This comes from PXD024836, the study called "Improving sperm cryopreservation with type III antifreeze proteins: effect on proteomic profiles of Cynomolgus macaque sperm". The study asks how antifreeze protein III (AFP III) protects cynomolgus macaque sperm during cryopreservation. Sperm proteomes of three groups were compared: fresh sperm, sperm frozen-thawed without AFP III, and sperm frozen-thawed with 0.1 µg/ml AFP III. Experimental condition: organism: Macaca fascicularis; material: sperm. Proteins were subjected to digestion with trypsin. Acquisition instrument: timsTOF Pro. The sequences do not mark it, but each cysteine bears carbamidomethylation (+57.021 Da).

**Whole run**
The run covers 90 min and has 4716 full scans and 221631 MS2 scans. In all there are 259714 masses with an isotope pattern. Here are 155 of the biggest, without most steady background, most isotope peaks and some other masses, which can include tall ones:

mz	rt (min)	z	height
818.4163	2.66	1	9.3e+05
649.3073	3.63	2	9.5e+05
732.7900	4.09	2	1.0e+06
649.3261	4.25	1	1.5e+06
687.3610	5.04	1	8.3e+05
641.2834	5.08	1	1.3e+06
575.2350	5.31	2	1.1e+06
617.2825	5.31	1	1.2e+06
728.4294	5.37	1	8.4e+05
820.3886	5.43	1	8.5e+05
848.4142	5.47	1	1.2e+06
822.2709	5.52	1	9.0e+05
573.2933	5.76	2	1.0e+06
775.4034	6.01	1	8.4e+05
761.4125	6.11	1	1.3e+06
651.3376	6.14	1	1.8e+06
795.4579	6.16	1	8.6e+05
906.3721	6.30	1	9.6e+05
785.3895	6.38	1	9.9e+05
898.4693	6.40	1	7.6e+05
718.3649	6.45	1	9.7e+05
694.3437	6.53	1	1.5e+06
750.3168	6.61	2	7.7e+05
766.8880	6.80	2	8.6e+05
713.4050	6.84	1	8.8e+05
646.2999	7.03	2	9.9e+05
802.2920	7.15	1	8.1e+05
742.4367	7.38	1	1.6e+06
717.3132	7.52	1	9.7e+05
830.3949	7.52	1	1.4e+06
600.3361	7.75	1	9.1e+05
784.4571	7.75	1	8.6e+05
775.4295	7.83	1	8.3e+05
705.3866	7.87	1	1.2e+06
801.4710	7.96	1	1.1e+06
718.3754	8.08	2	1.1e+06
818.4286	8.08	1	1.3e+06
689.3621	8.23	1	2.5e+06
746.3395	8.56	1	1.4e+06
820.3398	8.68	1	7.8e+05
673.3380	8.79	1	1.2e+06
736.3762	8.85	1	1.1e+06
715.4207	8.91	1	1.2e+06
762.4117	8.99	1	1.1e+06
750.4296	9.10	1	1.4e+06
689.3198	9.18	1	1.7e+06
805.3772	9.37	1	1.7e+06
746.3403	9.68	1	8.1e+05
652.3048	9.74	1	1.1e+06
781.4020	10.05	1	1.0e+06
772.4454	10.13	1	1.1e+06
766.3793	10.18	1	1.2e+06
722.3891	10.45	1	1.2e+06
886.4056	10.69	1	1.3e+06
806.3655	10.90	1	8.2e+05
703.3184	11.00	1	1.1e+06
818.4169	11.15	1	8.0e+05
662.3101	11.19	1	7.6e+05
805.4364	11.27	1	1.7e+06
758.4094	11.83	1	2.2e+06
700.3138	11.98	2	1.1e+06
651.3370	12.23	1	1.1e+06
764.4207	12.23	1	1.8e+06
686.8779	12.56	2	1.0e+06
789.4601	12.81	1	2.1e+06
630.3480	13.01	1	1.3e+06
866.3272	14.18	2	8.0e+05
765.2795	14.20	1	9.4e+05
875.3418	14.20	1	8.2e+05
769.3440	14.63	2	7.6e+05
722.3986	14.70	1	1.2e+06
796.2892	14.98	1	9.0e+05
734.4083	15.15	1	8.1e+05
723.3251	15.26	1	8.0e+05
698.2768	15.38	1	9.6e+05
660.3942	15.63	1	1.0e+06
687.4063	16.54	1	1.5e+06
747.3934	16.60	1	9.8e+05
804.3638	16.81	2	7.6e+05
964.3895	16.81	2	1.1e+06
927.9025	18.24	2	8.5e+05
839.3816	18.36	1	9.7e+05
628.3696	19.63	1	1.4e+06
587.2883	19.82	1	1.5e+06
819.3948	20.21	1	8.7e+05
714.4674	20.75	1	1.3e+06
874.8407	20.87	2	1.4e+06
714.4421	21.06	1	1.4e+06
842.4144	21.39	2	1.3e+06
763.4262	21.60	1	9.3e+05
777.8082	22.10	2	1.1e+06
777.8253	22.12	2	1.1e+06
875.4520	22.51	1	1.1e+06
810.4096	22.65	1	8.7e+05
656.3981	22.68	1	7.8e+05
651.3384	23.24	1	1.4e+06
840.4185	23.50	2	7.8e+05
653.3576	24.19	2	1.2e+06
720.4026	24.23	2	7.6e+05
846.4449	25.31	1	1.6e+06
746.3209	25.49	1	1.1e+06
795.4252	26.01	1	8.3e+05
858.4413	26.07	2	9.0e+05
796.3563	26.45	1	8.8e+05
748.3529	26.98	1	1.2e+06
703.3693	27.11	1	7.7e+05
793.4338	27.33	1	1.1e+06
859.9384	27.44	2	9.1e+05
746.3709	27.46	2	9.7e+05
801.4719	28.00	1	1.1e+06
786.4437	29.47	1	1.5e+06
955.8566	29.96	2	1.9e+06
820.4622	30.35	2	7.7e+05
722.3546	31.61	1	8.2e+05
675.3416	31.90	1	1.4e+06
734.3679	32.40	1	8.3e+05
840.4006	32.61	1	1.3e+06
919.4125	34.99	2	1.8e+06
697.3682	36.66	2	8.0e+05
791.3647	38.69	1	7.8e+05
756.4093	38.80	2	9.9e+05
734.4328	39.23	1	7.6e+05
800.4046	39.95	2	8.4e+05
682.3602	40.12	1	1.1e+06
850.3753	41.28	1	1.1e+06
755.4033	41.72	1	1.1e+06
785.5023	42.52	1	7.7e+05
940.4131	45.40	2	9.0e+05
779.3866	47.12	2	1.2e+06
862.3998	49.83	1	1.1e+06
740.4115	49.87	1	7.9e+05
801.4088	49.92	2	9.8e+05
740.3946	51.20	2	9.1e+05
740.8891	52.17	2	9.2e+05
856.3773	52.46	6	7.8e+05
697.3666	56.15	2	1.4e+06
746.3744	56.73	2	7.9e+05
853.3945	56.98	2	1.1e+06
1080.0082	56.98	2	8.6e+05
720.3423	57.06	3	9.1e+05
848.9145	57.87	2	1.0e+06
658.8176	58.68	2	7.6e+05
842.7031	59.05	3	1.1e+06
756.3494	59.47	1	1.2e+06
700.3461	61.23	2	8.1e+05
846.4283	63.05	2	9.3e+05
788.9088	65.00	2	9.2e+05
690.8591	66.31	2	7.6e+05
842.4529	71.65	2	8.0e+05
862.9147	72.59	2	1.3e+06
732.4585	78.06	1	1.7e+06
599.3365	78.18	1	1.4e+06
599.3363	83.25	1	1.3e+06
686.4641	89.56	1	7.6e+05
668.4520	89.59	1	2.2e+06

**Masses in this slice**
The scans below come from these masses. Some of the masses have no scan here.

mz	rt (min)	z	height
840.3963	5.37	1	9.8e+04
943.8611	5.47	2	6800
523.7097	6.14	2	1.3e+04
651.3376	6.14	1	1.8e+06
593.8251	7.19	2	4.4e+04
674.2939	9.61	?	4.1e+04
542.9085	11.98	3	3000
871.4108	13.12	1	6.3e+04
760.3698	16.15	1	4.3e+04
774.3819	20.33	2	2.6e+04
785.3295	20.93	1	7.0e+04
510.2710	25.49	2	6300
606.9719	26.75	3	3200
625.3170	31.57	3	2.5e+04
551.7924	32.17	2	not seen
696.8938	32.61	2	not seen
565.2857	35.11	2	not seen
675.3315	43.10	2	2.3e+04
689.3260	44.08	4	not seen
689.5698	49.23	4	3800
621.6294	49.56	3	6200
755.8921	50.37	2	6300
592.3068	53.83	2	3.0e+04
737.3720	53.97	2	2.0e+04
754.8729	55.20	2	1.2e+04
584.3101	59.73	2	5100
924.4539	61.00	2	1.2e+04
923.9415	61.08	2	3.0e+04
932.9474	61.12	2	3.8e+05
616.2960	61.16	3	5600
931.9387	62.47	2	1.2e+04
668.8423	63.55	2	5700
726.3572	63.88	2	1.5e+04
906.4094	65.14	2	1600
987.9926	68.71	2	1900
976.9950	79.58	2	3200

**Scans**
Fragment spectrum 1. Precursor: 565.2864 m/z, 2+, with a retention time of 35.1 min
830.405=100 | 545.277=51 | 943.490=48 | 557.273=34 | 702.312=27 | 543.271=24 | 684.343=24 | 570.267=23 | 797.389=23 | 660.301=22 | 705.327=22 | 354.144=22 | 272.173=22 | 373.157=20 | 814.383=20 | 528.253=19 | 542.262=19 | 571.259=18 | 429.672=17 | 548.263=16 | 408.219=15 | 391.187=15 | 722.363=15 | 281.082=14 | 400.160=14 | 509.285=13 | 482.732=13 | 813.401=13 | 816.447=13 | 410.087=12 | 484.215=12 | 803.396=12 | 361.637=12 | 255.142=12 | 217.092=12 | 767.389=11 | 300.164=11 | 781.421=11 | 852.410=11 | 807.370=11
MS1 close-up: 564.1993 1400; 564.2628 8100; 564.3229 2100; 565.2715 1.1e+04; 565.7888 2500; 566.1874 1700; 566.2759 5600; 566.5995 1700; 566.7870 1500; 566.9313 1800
Possible identities:
* WLGLDHFNK: 99%
Peak labels: {"a(2)": 272.173, "b(2)": 300.164, "DHF internal": 400.160, "y(3)": 408.219, "y(4)-NH3": 528.253, "y(4)": 545.277, "y(5)": 660.301, "y(7)": 830.405, "y(8)": 943.490}

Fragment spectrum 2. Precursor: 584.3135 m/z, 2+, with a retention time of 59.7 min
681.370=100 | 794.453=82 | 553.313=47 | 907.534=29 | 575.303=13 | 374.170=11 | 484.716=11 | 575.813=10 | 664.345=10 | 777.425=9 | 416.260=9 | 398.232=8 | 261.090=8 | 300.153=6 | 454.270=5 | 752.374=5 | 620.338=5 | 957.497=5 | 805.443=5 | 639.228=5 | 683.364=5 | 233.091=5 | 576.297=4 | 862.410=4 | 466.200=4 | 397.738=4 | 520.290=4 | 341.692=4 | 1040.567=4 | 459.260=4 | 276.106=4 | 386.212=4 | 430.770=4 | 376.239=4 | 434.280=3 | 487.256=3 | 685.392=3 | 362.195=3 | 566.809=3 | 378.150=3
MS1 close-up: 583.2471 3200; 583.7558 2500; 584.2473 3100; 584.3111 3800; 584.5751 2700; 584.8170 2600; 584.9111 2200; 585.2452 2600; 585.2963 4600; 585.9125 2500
Possible identities: not identified

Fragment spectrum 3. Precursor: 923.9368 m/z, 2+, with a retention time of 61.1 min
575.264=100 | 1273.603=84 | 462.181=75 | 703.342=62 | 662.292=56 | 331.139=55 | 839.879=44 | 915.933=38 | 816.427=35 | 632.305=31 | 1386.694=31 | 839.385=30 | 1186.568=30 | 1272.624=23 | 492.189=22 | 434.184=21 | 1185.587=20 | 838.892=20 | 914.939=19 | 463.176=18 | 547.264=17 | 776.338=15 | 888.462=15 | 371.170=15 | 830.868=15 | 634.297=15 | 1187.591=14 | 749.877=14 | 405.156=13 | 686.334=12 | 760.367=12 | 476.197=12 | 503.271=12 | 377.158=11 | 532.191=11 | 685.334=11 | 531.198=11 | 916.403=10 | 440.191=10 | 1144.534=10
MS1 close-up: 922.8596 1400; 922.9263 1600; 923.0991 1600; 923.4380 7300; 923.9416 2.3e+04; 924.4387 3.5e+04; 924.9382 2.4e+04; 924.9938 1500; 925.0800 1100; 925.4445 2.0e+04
Possible identities:
* AVCMLSNTT[Dehydrated]AIAEAWAR: 45%
* AVCMLSNT[Dehydrated]TAIAEAWAR: 45%
The fragments leave the site open.
Peak labels (best match): {"b(3)": 331.139, "CML internal": 405.156, "a(4)": 434.184, "b(4)": 462.181, "CMLS internal": 492.189, "y(4)": 503.271, "a(5)": 547.264, "b(5)": 575.264, "y(5)": 632.305, "a(6)": 634.297, "b(6)": 662.292, "y(6)-H2O": 685.334, "y(6)-NH3": 686.334, "y(6)": 703.342, "y(14)-H2O^2+": 749.877, "b(7)": 776.338, "y(7)": 816.427, "y(15)^2+": 838.892, "precursor-H2O^2+": 914.939, "b(11)": 1144.534, "y(11)": 1185.587, "y(12)": 1272.624}

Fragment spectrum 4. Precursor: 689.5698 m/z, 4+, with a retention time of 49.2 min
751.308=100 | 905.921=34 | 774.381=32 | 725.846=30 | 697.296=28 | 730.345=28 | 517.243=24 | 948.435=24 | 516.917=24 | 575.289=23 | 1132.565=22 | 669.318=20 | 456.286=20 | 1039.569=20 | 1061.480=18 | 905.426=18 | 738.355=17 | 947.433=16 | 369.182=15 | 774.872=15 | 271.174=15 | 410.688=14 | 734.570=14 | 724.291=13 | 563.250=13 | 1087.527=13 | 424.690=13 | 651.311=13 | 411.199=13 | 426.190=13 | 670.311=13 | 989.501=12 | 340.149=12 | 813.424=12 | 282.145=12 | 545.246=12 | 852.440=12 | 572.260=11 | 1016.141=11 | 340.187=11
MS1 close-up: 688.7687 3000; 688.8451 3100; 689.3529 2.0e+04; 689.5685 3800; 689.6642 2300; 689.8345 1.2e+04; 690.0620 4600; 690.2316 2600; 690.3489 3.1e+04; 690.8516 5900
Possible identities:
* N[Deamidated]GPVHGMGPVGGFPNAGGHYIYLEADK: 85%
* something unlisted: 15%
Peak labels: {"b(4)": 369.182, "b(9)^2+": 424.690, "b(6)-H2O": 545.246, "b(6)": 563.250, "y(5)": 575.289, "y(13)^2+": 725.846, "y(6)": 738.355, "b(8)": 751.308, "y(14)^2+": 774.381, "b(10)": 947.433, "b(12)": 1061.480}

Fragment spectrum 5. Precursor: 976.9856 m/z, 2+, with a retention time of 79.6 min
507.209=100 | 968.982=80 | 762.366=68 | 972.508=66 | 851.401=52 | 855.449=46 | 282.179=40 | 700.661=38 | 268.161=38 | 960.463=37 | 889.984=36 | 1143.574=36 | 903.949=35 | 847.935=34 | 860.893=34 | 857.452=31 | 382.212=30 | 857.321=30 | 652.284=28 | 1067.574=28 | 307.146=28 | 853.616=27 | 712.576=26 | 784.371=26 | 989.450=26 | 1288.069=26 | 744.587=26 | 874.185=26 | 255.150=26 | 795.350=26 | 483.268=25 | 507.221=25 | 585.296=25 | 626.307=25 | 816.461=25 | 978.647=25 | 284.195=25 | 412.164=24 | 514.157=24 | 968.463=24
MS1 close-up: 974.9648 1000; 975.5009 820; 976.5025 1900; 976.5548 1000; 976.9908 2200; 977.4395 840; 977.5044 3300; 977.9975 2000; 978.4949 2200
Possible identities:
* WGPVANWGLPIAAINDMK: 30%
* PHM[Oxidation]LNLSGTDSSGVLRPR: 20%
* something unlisted: 50%
The fragments do not clearly separate these candidates.
Peak labels (best match): {"y(4)": 507.221, "y(7)": 762.366, "y(16)^2+": 855.449, "y(8)-H2O": 857.452, "y(9)": 972.508, "y(10)-H2O": 1067.574}

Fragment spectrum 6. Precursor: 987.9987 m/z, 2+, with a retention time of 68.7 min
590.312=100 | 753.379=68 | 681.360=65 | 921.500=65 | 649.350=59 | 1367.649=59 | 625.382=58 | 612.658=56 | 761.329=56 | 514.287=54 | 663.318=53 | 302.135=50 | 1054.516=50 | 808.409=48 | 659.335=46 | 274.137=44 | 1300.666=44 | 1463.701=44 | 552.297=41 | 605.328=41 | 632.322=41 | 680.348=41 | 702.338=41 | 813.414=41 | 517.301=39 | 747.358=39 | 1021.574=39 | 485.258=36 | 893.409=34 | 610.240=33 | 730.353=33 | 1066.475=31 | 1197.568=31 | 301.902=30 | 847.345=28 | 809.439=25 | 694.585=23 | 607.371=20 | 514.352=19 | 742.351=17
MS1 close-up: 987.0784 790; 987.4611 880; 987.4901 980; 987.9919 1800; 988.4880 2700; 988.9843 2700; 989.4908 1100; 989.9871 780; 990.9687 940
Possible identities:
* IVDSVYYDVLQQYELK: 90%
Peak labels: {"b(5)": 514.287, "y(4)": 552.297, "b(6)-H2O": 659.335, "y(5)-NH3": 663.318, "y(5)": 680.348, "y(6)": 808.409, "y(7)": 921.500, "b(9)": 1054.516}

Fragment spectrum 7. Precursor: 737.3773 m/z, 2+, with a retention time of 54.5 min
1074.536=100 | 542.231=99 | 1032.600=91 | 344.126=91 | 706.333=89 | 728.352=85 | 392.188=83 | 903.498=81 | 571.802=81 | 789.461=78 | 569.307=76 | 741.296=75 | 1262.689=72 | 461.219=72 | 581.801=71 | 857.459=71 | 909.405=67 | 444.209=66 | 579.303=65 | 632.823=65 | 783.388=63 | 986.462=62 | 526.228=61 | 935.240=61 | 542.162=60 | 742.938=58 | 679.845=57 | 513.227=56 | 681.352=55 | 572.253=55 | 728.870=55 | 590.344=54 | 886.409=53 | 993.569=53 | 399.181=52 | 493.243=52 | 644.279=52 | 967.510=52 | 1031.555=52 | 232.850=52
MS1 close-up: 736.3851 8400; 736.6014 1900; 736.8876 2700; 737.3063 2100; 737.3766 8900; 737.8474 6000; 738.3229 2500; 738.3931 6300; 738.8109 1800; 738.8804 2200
Possible identities:
* PDMVQNTVSELIK: 55%
* something unlisted: 45%
Peak labels: {"b(3)": 344.126, "y(12)-H2O^2+": 679.845, "precursor-NH3^2+": 728.870, "y(7)": 789.461, "y(8)": 903.498, "y(9)": 1031.555}

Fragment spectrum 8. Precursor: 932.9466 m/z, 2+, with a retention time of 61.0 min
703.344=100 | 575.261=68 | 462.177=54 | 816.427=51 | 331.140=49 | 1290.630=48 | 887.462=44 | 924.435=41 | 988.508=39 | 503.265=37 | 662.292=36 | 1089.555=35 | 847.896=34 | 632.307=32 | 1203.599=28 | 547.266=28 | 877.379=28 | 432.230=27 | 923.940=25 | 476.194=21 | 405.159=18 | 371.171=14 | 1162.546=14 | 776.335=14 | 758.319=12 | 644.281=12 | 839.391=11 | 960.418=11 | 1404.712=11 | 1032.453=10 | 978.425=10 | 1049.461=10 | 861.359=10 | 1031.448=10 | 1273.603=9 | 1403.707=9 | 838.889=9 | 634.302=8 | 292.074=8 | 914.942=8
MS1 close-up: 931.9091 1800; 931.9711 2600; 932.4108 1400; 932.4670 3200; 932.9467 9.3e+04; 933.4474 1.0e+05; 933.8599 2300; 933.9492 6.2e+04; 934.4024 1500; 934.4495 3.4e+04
Possible identities:
* AVCMLSNTTAIAEAWAR: 99%
Peak labels: {"CM internal": 292.074, "b(3)": 331.140, "CML internal": 405.159, "y(3)": 432.230, "b(4)": 462.177, "y(4)": 503.265, "a(5)": 547.266, "b(5)": 575.261, "y(5)": 632.307, "a(6)": 634.302, "b(6)-H2O": 644.281, "b(6)": 662.292, "y(6)": 703.344, "b(7)-H2O": 758.319, "b(7)": 776.335, "y(7)": 816.427, "y(15)-H2O^2+": 838.889, "y(15)-H2O^2+ iso1": 839.391, "y(15)^2+": 847.896, "b(8)": 877.379, "y(8)": 887.462, "precursor-H2O^2+": 923.940, "precursor-NH3^2+": 924.435, "b(9)-H2O": 960.418, "b(9)": 978.425, "y(9)": 988.508, "b(10)-H2O": 1031.448, "b(10)-H2O iso1": 1032.453, "b(10)": 1049.461, "y(10)": 1089.555, "b(11)": 1162.546, "y(11)": 1203.599, "y(12)-NH3": 1273.603, "y(12)": 1290.630, "y(13)": 1403.707, "y(13) iso1": 1404.712}

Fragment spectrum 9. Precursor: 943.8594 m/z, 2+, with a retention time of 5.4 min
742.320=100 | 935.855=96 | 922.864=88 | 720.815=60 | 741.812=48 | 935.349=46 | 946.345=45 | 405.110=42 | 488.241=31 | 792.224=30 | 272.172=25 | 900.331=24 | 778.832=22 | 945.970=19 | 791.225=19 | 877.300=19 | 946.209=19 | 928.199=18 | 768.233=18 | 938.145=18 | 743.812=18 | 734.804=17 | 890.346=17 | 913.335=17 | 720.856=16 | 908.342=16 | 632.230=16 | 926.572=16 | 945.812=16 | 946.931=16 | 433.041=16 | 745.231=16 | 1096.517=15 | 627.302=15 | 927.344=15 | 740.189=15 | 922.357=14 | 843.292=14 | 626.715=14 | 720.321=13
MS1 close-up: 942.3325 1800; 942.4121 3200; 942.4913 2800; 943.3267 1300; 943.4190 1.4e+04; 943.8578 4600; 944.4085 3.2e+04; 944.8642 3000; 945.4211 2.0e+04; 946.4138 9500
Possible identities: no peptide assigned

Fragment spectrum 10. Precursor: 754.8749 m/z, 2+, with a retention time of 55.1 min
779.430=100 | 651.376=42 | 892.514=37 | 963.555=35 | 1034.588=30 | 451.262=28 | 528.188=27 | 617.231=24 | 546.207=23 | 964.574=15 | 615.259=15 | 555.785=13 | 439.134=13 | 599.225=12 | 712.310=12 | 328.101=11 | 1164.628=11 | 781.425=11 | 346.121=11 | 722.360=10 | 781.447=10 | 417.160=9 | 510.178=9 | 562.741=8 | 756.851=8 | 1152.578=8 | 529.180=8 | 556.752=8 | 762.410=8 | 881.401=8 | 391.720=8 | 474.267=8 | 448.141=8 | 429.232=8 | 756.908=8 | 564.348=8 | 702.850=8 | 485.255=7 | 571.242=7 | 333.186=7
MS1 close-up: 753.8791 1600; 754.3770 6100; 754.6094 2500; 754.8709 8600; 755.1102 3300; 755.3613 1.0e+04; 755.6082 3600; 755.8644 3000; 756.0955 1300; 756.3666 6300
Possible identities:
* EDTEAAIQSILYR: 99%
Peak labels: {"b(3)": 346.121, "DTEA internal": 417.160, "y(3)": 451.262, "b(5)-H2O": 528.188, "b(5)": 546.207, "y(4)": 564.348, "b(6)-H2O": 599.225, "b(6)": 617.231, "y(5)": 651.376, "b(7)-H2O": 712.310, "y(6)-NH3": 762.410, "y(6)": 779.430, "y(7)": 892.514, "y(8)": 963.555, "y(9)": 1034.588}

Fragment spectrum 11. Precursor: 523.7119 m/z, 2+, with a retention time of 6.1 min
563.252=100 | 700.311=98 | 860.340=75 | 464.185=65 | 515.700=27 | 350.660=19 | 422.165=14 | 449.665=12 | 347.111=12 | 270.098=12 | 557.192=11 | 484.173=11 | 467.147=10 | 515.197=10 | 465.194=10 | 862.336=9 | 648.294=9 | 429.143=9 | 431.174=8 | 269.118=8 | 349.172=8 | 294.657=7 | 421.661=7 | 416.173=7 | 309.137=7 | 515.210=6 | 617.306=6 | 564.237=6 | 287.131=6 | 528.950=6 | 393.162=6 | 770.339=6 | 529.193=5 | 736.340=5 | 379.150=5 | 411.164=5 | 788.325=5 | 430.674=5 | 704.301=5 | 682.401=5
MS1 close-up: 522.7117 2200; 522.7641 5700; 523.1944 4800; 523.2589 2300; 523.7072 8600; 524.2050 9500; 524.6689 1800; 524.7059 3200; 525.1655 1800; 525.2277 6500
Possible identities:
* WCHVCER: 95%
Peak labels: {"y(2)-NH3": 287.131, "b(2)": 347.111, "y(5)^2+": 350.660, "y(6)-H2O^2+": 421.661, "y(6)-NH3^2+": 422.165, "y(6)^2+": 430.674, "y(3)": 464.185, "b(3)": 484.173, "precursor-NH3^2+": 515.210, "CHVC internal": 557.192, "y(4)": 563.252, "y(5)": 700.311, "y(6)": 860.340}

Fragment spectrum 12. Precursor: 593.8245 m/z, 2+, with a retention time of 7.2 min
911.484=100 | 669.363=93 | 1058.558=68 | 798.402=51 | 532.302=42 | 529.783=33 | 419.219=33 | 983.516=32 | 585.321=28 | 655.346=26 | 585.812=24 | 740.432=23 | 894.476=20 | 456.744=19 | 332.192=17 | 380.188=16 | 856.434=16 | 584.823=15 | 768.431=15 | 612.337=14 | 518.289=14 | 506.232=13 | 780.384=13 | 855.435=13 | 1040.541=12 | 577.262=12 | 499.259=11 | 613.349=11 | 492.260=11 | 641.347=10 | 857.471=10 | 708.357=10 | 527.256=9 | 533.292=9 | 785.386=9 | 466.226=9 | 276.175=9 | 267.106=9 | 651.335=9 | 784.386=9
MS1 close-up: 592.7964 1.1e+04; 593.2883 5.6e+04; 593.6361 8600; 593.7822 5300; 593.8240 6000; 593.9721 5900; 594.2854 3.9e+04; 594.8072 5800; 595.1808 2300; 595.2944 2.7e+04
Possible identities:
* KFLEHLSGAGK: 99%
Peak labels: {"EH internal": 267.106, "b(2)": 276.175, "y(4)": 332.192, "LEH internal": 380.188, "y(5)": 419.219, "b(8)^2+": 456.744, "b(9)^2+": 492.260, "b(4)": 518.289, "FLEH internal": 527.256, "y(10)^2+": 529.783, "y(6)": 532.302, "precursor-H2O^2+": 584.823, "precursor-NH3^2+": 585.321, "b(5)": 655.346, "y(7)": 669.363, "a(6)": 740.432, "b(6)": 768.431, "y(8)-H2O": 780.384, "y(8)": 798.402, "b(8)-H2O": 894.476, "y(9)": 911.484, "b(9)": 983.516, "b(10)": 1040.541, "y(10)": 1058.558}

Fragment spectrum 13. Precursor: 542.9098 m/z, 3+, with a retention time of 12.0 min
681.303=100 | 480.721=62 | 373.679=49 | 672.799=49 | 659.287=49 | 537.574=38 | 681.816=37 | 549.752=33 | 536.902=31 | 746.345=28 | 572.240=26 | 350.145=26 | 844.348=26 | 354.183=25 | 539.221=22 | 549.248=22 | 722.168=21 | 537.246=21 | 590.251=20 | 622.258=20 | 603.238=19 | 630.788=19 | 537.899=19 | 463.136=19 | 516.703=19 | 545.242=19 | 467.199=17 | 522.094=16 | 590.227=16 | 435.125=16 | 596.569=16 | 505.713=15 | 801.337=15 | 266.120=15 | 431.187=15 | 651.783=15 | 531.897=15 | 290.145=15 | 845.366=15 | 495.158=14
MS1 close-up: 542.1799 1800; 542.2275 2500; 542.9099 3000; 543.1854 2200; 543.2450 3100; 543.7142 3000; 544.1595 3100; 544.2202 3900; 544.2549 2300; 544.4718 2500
Possible identities:
* QHTYHVDANDRDR: 99%
Peak labels: {"b(2)": 266.120, "y(2)": 290.145, "b(3)-NH3": 350.145, "y(6)^2+": 373.679, "y(7)^2+": 431.187, "y(8)^2+": 480.721, "precursor-H2O^3+": 536.902, "y(9)^2+": 549.248, "y(10)-NH3^2+": 622.258, "y(10)^2+": 630.788, "y(11)-NH3^2+": 672.799, "y(11)^2+": 681.303, "y(6)": 746.345, "y(7)-NH3": 844.348}

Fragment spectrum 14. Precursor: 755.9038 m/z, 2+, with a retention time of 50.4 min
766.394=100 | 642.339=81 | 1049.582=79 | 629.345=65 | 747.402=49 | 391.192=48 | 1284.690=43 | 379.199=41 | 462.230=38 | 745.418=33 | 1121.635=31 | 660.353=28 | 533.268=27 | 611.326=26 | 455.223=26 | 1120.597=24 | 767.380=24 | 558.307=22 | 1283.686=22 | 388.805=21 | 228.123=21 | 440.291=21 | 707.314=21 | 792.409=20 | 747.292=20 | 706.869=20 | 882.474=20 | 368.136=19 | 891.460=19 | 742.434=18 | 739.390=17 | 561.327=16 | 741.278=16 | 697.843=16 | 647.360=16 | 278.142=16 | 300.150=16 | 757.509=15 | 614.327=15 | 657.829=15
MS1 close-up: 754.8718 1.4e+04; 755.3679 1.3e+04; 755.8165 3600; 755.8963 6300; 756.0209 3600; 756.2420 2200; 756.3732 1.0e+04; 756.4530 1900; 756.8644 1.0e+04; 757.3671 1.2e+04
Possible identities:
* VQYAGLLHHLTMK: 99%
Peak labels: {"y(3)": 379.199, "b(3)": 391.192, "b(4)": 462.230, "b(10)-NH3^2+": 558.307, "y(5)-H2O": 611.326, "b(6)-H2O": 614.327, "y(5)": 629.345, "y(11)^2+": 642.339, "b(7)": 745.418, "precursor-NH3^2+": 747.402, "y(6)": 766.394, "b(8)": 882.474, "y(9)": 1049.582, "y(10)": 1120.597, "y(11)": 1283.686}

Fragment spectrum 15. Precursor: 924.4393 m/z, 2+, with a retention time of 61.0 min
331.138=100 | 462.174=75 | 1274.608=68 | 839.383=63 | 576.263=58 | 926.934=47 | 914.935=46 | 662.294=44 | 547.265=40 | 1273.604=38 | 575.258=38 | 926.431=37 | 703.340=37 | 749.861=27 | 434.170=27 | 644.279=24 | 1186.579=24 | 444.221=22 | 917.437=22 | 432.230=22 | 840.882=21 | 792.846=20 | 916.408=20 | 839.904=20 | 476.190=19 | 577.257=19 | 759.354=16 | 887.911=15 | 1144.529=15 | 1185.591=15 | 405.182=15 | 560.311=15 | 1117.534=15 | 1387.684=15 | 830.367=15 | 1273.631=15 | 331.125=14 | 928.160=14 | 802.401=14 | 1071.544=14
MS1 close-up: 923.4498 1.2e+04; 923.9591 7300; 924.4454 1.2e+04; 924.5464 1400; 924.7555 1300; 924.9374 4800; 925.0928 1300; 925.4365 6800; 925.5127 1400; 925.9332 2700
Possible identities:
* AVCMLSN[Ammonia-loss]TTAIAEAWAR: 40%
* something unlisted: 60%
Peak labels: {"b(3)": 331.138, "y(3)": 432.230, "b(4)": 462.174, "a(5)": 547.265, "b(5)": 575.258, "b(6)-H2O": 644.279, "b(6)": 662.294, "y(6)": 703.340, "y(14)^2+": 759.354, "y(15)-H2O^2+": 830.367, "y(15)^2+": 839.383, "y(10)-H2O": 1071.544, "y(11)": 1186.579, "y(12)": 1273.604}

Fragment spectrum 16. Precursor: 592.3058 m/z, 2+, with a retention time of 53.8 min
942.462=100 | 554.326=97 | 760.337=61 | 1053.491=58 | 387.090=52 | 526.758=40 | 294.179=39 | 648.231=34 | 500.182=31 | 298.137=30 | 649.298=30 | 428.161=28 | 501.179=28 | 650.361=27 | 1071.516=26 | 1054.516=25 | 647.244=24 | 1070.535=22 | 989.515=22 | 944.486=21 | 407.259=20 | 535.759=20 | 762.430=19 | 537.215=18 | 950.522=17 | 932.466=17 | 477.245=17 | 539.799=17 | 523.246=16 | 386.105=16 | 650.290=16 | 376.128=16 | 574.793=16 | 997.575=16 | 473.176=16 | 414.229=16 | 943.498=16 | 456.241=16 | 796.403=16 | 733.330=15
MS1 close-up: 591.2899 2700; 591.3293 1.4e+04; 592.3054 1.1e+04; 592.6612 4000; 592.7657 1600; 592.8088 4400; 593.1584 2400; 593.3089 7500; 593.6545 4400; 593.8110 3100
Possible identities:
* IQDCIFLFK: 99%
Peak labels: {"y(2)": 294.179, "y(3)": 407.259, "y(6)^2+": 414.229, "b(4)-NH3": 500.182, "y(8)-H2O^2+": 526.758, "y(8)^2+": 535.759, "y(4)": 554.326, "b(6)-NH3": 760.337, "y(7)": 942.462, "y(8)-NH3": 1053.491, "y(8)": 1070.535}

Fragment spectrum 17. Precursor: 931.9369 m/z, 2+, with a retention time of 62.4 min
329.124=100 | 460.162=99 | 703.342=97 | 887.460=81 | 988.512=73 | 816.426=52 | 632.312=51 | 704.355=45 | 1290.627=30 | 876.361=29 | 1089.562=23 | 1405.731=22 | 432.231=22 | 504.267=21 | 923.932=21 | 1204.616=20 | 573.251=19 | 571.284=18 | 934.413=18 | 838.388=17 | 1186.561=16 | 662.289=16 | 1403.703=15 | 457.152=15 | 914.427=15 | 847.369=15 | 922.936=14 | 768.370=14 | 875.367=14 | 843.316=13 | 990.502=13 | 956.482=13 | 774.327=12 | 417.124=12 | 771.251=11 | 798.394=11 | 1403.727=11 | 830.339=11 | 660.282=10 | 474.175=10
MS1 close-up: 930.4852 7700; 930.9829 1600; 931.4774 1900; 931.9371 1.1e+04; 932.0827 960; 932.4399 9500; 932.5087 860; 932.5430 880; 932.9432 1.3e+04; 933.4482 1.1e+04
Possible identities: no peptide assigned

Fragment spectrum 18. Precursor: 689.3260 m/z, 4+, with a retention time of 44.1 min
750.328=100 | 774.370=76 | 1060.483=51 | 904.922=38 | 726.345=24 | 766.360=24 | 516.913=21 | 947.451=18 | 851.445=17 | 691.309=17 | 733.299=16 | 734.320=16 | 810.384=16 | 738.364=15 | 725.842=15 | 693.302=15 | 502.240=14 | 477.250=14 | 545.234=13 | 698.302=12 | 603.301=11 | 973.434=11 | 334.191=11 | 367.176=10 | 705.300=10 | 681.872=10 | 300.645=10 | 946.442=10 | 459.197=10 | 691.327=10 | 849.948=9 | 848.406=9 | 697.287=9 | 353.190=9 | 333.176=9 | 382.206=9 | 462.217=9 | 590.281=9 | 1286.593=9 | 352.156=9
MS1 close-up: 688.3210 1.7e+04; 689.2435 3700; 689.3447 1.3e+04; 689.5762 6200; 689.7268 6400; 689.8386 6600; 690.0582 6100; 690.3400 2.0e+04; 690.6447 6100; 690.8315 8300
Relative to scan 4, this peptide measures about 0.98 Da lighter. Recurring here: that scan's y(6), y(13)^2+ and y(14)^2+. Moved by the same mass: that scan's b(8) to 750.328, b(10) to 946.442, b(12) to 1060.483.
Possible identities:
* NGPVHGMGPVGGFPNAGGHYIYLEADK: 90%
Peak labels: {"y(3)": 333.176, "y(4)": 462.217, "b(11)^2+": 502.240, "b(6)-NH3": 545.234, "b(7)": 693.302, "y(13)^2+": 725.842, "y(13)^2+ iso1": 726.345, "b(8)-NH3": 733.299, "y(6)": 738.364, "b(8)": 750.328, "y(14)^2+": 774.370, "y(7)": 851.445, "y(17)^2+": 904.922, "b(10)": 946.442, "b(12)": 1060.483, "b(14)-H2O": 1286.593}

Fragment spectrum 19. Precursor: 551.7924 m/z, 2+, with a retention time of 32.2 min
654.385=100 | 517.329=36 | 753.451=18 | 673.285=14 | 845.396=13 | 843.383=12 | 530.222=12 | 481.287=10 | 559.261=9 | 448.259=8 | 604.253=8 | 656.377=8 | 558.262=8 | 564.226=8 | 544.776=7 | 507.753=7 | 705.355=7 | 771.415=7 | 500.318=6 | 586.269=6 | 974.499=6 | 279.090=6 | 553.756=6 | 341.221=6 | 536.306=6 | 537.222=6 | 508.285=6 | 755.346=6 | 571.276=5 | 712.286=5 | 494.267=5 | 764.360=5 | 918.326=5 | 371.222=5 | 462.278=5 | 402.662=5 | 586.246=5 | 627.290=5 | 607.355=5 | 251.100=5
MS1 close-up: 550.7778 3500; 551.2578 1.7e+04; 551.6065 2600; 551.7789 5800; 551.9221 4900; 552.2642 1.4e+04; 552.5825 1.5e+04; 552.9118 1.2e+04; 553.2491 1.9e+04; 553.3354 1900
Possible identities:
* ADYVHSLGLK: 99%
Peak labels: {"SLGL internal": 371.222, "y(9)-NH3^2+": 507.753, "y(5)": 517.329, "a(5)": 558.262, "b(5)": 586.246, "y(6)": 654.385, "b(6)": 673.285, "y(7)": 753.451, "b(8)": 843.383}

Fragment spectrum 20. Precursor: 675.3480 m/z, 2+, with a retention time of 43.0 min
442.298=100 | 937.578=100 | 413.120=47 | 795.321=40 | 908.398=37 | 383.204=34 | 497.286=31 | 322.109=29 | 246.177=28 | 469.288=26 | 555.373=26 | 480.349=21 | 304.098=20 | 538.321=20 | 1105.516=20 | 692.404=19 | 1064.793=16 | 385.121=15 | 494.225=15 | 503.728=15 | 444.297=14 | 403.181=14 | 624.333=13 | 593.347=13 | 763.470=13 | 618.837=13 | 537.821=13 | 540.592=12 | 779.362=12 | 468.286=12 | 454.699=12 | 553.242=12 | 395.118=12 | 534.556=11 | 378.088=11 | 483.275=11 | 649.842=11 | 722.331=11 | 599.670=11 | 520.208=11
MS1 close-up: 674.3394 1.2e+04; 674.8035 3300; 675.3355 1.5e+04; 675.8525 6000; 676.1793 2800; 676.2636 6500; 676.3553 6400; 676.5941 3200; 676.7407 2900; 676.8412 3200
Possible identities:
* DCHPWVLPVVK: 99%
Peak labels: {"y(2)": 246.177, "PWV internal": 383.204, "a(3)": 385.121, "b(3)": 413.120, "y(4)": 442.298, "b(7)^2+": 454.699, "y(8)^2+": 469.288, "b(8)-H2O^2+": 494.225, "y(9)^2+": 537.821, "PWVLPV internal": 692.404, "b(6)": 795.321, "b(7)": 908.398, "y(8)": 937.578}

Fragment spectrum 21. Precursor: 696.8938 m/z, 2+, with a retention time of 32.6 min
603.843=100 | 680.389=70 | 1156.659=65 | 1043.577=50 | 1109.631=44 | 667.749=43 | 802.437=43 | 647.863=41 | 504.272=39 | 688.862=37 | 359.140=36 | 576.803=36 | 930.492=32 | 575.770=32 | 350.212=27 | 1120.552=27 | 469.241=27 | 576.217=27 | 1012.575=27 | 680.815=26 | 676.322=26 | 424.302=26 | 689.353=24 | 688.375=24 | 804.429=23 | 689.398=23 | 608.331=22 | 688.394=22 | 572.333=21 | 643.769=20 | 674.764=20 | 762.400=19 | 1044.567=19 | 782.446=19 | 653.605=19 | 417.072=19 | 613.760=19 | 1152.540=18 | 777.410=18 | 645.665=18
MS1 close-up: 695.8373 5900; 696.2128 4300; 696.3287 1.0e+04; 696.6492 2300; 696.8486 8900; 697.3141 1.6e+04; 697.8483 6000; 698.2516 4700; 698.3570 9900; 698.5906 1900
Possible identities:
* VHLIQNAIIESR: 99%
Peak labels: {"b(3)": 350.212, "y(4)": 504.272, "b(6)-NH3": 688.375, "y(6)": 688.394, "y(7)": 802.437, "y(8)": 930.492, "y(9)": 1043.577, "y(10)": 1156.659}

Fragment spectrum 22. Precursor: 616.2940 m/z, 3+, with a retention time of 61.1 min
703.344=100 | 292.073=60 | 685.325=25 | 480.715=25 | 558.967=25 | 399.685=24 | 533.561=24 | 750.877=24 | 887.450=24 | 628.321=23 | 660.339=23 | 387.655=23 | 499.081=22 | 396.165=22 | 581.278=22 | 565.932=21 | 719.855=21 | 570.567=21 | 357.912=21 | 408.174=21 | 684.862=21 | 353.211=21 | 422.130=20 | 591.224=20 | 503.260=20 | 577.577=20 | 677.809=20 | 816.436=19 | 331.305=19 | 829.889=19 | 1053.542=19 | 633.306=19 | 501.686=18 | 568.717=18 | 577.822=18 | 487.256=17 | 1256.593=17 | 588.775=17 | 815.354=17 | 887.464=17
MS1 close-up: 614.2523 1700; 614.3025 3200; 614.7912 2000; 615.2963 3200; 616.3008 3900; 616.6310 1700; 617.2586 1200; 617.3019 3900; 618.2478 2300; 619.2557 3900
Possible identities:
* AVCMLSNT[Dehydrated]TAIAEAWAR: 15%
* AVCMLSNTT[Dehydrated]AIAEAWAR: 15%
* AVCMLS[Dehydrated]NTTAIAEAWAR: 10%
* something unlisted: 60%
The fragments leave the site open.
Peak labels (best match): {"y(13)-NH3^2+": 684.862, "y(6)": 703.344, "y(7)": 816.436, "y(15)-H2O^2+": 829.889, "y(8)": 887.464, "y(10)-H2O": 1053.542}

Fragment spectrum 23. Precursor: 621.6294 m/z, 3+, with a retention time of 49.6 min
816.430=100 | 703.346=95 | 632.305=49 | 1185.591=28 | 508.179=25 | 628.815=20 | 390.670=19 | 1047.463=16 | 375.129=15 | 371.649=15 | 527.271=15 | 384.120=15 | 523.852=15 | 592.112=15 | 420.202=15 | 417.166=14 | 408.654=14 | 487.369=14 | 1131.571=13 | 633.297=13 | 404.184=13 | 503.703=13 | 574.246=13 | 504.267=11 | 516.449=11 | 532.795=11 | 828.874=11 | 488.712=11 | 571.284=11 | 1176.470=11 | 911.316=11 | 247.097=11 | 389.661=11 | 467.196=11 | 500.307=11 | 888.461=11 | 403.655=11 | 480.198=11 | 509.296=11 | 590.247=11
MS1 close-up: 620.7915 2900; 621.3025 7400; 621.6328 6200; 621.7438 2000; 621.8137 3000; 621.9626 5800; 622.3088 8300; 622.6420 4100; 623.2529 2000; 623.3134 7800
Possible identities:
* AVCM[Oxidation]LSNTT[Dehydrated]AIAEAWAR: 20%
* AVCM[Oxidation]LSNT[Dehydrated]TAIAEAWAR: 20%
* something unlisted: 60%
The fragments leave the site open.
Peak labels (best match): {"y(10)-H2O^2+": 527.271, "y(5)": 632.305, "y(6)": 703.346, "y(7)": 816.430, "y(11)": 1185.591}

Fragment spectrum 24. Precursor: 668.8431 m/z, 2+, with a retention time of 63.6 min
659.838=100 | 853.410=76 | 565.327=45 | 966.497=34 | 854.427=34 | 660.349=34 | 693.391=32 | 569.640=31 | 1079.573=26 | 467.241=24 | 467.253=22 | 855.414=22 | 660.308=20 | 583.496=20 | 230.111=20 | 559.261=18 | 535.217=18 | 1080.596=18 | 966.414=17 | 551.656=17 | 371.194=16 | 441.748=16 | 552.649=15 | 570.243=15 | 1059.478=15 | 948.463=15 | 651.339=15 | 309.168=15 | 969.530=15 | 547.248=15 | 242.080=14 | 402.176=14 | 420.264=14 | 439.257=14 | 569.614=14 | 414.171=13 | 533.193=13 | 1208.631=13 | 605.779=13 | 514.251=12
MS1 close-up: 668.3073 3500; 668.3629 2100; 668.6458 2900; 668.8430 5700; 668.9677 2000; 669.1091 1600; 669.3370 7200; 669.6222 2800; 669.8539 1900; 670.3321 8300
Possible identities:
* QELLCQFGTLK: 99%
Peak labels: {"a(2)": 230.111, "b(3)": 371.194, "LCQ internal": 402.176, "b(4)-NH3": 467.253, "y(5)": 565.327, "precursor-H2O^2+": 659.838, "precursor-NH3^2+": 660.349, "y(6)": 693.391, "y(7)": 853.410, "y(8)": 966.497, "b(9)-H2O": 1059.478, "y(9)": 1079.573, "y(10)": 1208.631}

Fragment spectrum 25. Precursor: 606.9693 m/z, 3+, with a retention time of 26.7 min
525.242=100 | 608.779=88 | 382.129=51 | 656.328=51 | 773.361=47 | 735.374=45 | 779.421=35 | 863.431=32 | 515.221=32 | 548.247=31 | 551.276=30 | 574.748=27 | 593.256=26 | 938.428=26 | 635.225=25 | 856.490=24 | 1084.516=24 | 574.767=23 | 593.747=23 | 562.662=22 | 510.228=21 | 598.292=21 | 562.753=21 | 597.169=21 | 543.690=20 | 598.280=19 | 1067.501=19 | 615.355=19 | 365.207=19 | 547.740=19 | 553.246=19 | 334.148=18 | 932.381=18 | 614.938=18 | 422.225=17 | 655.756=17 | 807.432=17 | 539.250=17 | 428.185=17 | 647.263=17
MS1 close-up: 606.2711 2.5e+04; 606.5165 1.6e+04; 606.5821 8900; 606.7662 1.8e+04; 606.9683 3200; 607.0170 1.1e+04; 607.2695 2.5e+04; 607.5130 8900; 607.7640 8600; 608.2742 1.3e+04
Possible identities:
* PPGLCPLAGNSVHEDKK: 30%
* PRFLRGSGSSPGATDASR: 5%
* something unlisted: 65%
The fragments do not clearly separate these candidates.
Peak labels (best match): {"HEDK internal": 510.228, "b(5)": 525.242, "y(5)": 656.328, "b(7)": 735.374, "b(9)": 863.431, "y(10)-NH3": 1067.501}

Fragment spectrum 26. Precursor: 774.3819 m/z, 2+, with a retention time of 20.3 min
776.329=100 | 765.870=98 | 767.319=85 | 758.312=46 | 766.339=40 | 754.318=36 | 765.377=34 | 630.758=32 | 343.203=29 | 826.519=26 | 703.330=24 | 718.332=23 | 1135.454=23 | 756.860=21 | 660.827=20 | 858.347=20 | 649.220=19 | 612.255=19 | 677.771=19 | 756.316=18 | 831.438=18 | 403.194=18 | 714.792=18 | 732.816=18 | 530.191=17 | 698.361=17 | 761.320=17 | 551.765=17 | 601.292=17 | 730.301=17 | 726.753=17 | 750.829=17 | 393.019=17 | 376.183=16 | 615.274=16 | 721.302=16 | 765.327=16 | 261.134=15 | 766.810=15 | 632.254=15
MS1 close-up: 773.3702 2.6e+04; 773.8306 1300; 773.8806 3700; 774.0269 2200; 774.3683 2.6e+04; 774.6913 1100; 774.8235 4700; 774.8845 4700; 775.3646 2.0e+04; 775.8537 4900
Possible identities:
* QTTCGPGPGHLVPAR: 25%
* something unlisted: 75%
Peak labels: {"y(3)": 343.203, "precursor-H2O^2+": 765.377, "precursor-NH3^2+": 765.870}

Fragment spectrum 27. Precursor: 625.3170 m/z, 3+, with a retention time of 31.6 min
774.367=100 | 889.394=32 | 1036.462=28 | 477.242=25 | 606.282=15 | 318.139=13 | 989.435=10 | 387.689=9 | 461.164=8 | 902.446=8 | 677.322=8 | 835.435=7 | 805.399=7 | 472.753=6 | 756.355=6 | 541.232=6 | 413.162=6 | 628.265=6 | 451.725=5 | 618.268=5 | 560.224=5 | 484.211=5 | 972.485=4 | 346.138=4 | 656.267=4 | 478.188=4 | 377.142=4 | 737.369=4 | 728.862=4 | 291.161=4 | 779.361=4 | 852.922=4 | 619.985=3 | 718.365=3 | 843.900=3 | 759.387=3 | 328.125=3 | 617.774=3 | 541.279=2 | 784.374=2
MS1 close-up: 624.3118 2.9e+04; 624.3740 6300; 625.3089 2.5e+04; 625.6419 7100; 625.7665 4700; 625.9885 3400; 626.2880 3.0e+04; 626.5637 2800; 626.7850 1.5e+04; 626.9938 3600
Possible identities:
* GLTGNHGVVHPSLADSANK: 60%
* something unlisted: 40%
Peak labels: {"y(9)^2+": 451.725, "y(7)": 718.365, "y(8)": 805.399, "b(9)": 835.435, "y(17)-NH3^2+": 843.900, "y(9)": 902.446, "b(10)": 972.485}

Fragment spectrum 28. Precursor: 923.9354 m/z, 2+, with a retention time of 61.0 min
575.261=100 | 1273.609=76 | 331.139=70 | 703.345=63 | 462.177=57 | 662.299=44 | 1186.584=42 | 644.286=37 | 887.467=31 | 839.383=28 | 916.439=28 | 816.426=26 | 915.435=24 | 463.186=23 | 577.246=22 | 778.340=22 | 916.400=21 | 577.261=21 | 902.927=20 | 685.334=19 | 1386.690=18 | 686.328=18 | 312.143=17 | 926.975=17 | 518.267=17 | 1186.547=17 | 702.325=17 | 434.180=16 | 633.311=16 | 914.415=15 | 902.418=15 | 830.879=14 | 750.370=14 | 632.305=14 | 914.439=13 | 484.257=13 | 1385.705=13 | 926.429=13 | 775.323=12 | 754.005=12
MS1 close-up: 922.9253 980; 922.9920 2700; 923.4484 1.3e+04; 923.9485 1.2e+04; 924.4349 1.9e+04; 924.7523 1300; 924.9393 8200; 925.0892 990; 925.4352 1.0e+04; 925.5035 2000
Possible identities:
* AVCMLSNTT[Dehydrated]AIAEAWAR: 35%
* AVCMLSNT[Dehydrated]TAIAEAWAR: 35%
* AVCMLS[Dehydrated]NTTAIAEAWAR: 20%
The fragments leave the site open.
Peak labels (best match): {"b(3)": 331.139, "b(4)": 462.177, "b(5)": 575.261, "y(5)": 632.305, "b(6)-H2O": 644.286, "b(6)": 662.299, "y(6)-H2O": 685.334, "y(6)-NH3": 686.328, "y(6)": 703.345, "y(14)-NH3^2+": 750.370, "y(7)": 816.426, "y(8)": 887.467, "precursor-NH3^2+": 915.435, "y(13)": 1385.705}

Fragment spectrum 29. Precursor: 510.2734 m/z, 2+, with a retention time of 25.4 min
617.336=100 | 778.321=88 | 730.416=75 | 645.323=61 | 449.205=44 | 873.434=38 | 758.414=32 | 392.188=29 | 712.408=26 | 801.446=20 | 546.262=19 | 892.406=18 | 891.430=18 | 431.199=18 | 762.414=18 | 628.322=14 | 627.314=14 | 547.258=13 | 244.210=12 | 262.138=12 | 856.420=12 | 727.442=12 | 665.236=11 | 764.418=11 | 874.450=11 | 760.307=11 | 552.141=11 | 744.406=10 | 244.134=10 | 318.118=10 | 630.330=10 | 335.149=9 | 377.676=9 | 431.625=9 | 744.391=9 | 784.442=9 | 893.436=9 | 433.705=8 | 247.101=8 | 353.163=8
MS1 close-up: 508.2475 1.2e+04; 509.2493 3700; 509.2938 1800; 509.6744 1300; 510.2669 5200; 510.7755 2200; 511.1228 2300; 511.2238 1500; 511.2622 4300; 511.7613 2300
Possible identities:
* EYRPVIDK: 98%
Peak labels: {"y(2)": 262.138, "b(3)-H2O": 431.199, "b(3)": 449.205, "b(4)": 546.262, "a(5)": 617.336, "b(5)-H2O": 627.314, "b(5)": 645.323, "y(6)": 727.442, "a(6)": 730.416, "b(6)": 758.414, "b(7)-NH3": 856.420, "b(7)": 873.434}

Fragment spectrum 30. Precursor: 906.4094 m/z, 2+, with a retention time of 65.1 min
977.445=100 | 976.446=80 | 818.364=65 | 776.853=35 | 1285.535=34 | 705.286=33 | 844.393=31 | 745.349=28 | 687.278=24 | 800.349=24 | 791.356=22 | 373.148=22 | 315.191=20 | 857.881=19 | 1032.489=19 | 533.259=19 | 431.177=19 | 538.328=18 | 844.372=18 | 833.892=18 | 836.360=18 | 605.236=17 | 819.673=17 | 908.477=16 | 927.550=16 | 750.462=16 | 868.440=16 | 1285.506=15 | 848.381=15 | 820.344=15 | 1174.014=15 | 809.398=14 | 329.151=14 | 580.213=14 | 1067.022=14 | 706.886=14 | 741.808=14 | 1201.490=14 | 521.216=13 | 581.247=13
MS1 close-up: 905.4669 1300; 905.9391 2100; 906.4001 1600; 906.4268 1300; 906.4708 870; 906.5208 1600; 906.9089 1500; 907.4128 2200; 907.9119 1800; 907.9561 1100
Possible identities:
* SGMTTGSTLPVEGGFWAN: 60%
* something unlisted: 40%
Peak labels: {"y(3)-NH3": 373.148, "b(8)-H2O": 705.286, "b(9)-H2O": 818.364, "y(9)": 976.446, "b(11)": 1032.489}

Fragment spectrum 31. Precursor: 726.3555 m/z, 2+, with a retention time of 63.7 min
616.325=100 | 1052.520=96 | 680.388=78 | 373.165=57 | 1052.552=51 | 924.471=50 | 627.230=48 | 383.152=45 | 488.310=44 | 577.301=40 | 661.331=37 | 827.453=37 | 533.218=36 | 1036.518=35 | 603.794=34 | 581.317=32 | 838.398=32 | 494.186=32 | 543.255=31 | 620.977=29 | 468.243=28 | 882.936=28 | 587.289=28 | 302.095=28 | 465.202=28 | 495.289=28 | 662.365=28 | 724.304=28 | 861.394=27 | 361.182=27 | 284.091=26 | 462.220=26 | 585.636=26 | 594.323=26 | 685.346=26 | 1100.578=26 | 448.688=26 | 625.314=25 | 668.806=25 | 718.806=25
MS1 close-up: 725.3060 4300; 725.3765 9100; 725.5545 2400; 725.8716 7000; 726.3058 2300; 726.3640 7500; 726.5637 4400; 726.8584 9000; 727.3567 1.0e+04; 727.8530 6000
Possible identities:
* D[Dehydrated]ADVQNFVSFISK: 20%
* DAD[Dehydrated]VQNFVSFISK: 20%
* something unlisted: 60%
The fragments leave the site open.
Peak labels (best match): {"b(3)": 284.091, "b(4)": 383.152, "b(5)-NH3": 494.186, "y(6)": 680.388, "y(7)": 827.453, "y(8)-NH3": 924.471, "y(9)-NH3": 1052.552}

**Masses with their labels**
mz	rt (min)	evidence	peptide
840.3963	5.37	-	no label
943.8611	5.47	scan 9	no label
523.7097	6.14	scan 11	WCHVCER
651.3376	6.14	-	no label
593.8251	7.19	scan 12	KFLEHLSGAGK
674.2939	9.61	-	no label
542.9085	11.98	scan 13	QHTYHVDANDRDR
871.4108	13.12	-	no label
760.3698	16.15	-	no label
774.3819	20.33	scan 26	QTTCGPGPGHLVPAR (only a guess)
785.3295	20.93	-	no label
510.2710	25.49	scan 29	EYRPVIDK
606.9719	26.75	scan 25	PPGLCPLAGNSVHEDKK (only a guess)
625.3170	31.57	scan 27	GLTGNHGVVHPSLADSANK (uncertain)
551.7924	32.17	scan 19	ADYVHSLGLK
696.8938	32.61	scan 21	VHLIQNAIIESR
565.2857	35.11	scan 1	WLGLDHFNK
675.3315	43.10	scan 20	DCHPWVLPVVK
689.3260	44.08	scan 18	NGPVHGMGPVGGFPNAGGHYIYLEADK
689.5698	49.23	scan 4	N[Deamidated]GPVHGMGPVGGFPNAGGHYIYLEADK
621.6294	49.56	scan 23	AVCM[Oxidation]LSNTT[Dehydrated]AIAEAWAR (only a guess)
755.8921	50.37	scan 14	VQYAGLLHHLTMK
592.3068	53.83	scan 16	IQDCIFLFK
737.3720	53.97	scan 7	PDMVQNTVSELIK (uncertain)
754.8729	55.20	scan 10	EDTEAAIQSILYR
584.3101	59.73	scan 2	no label
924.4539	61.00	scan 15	AVCMLSN[Ammonia-loss]TTAIAEAWAR (only a guess)
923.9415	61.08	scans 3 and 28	AVCMLSNTT[Dehydrated]AIAEAWAR (site uncertain)
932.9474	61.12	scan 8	AVCMLSNTTAIAEAWAR
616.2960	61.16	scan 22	AVCMLSNT[Dehydrated]TAIAEAWAR (only a guess)
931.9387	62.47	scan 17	no label
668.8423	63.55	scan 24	QELLCQFGTLK
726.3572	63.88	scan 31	D[Dehydrated]ADVQNFVSFISK (only a guess)
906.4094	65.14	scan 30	SGMTTGSTLPVEGGFWAN (uncertain)
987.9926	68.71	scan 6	IVDSVYYDVLQQYELK
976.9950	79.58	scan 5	WGPVANWGLPIAAINDMK (only a guess)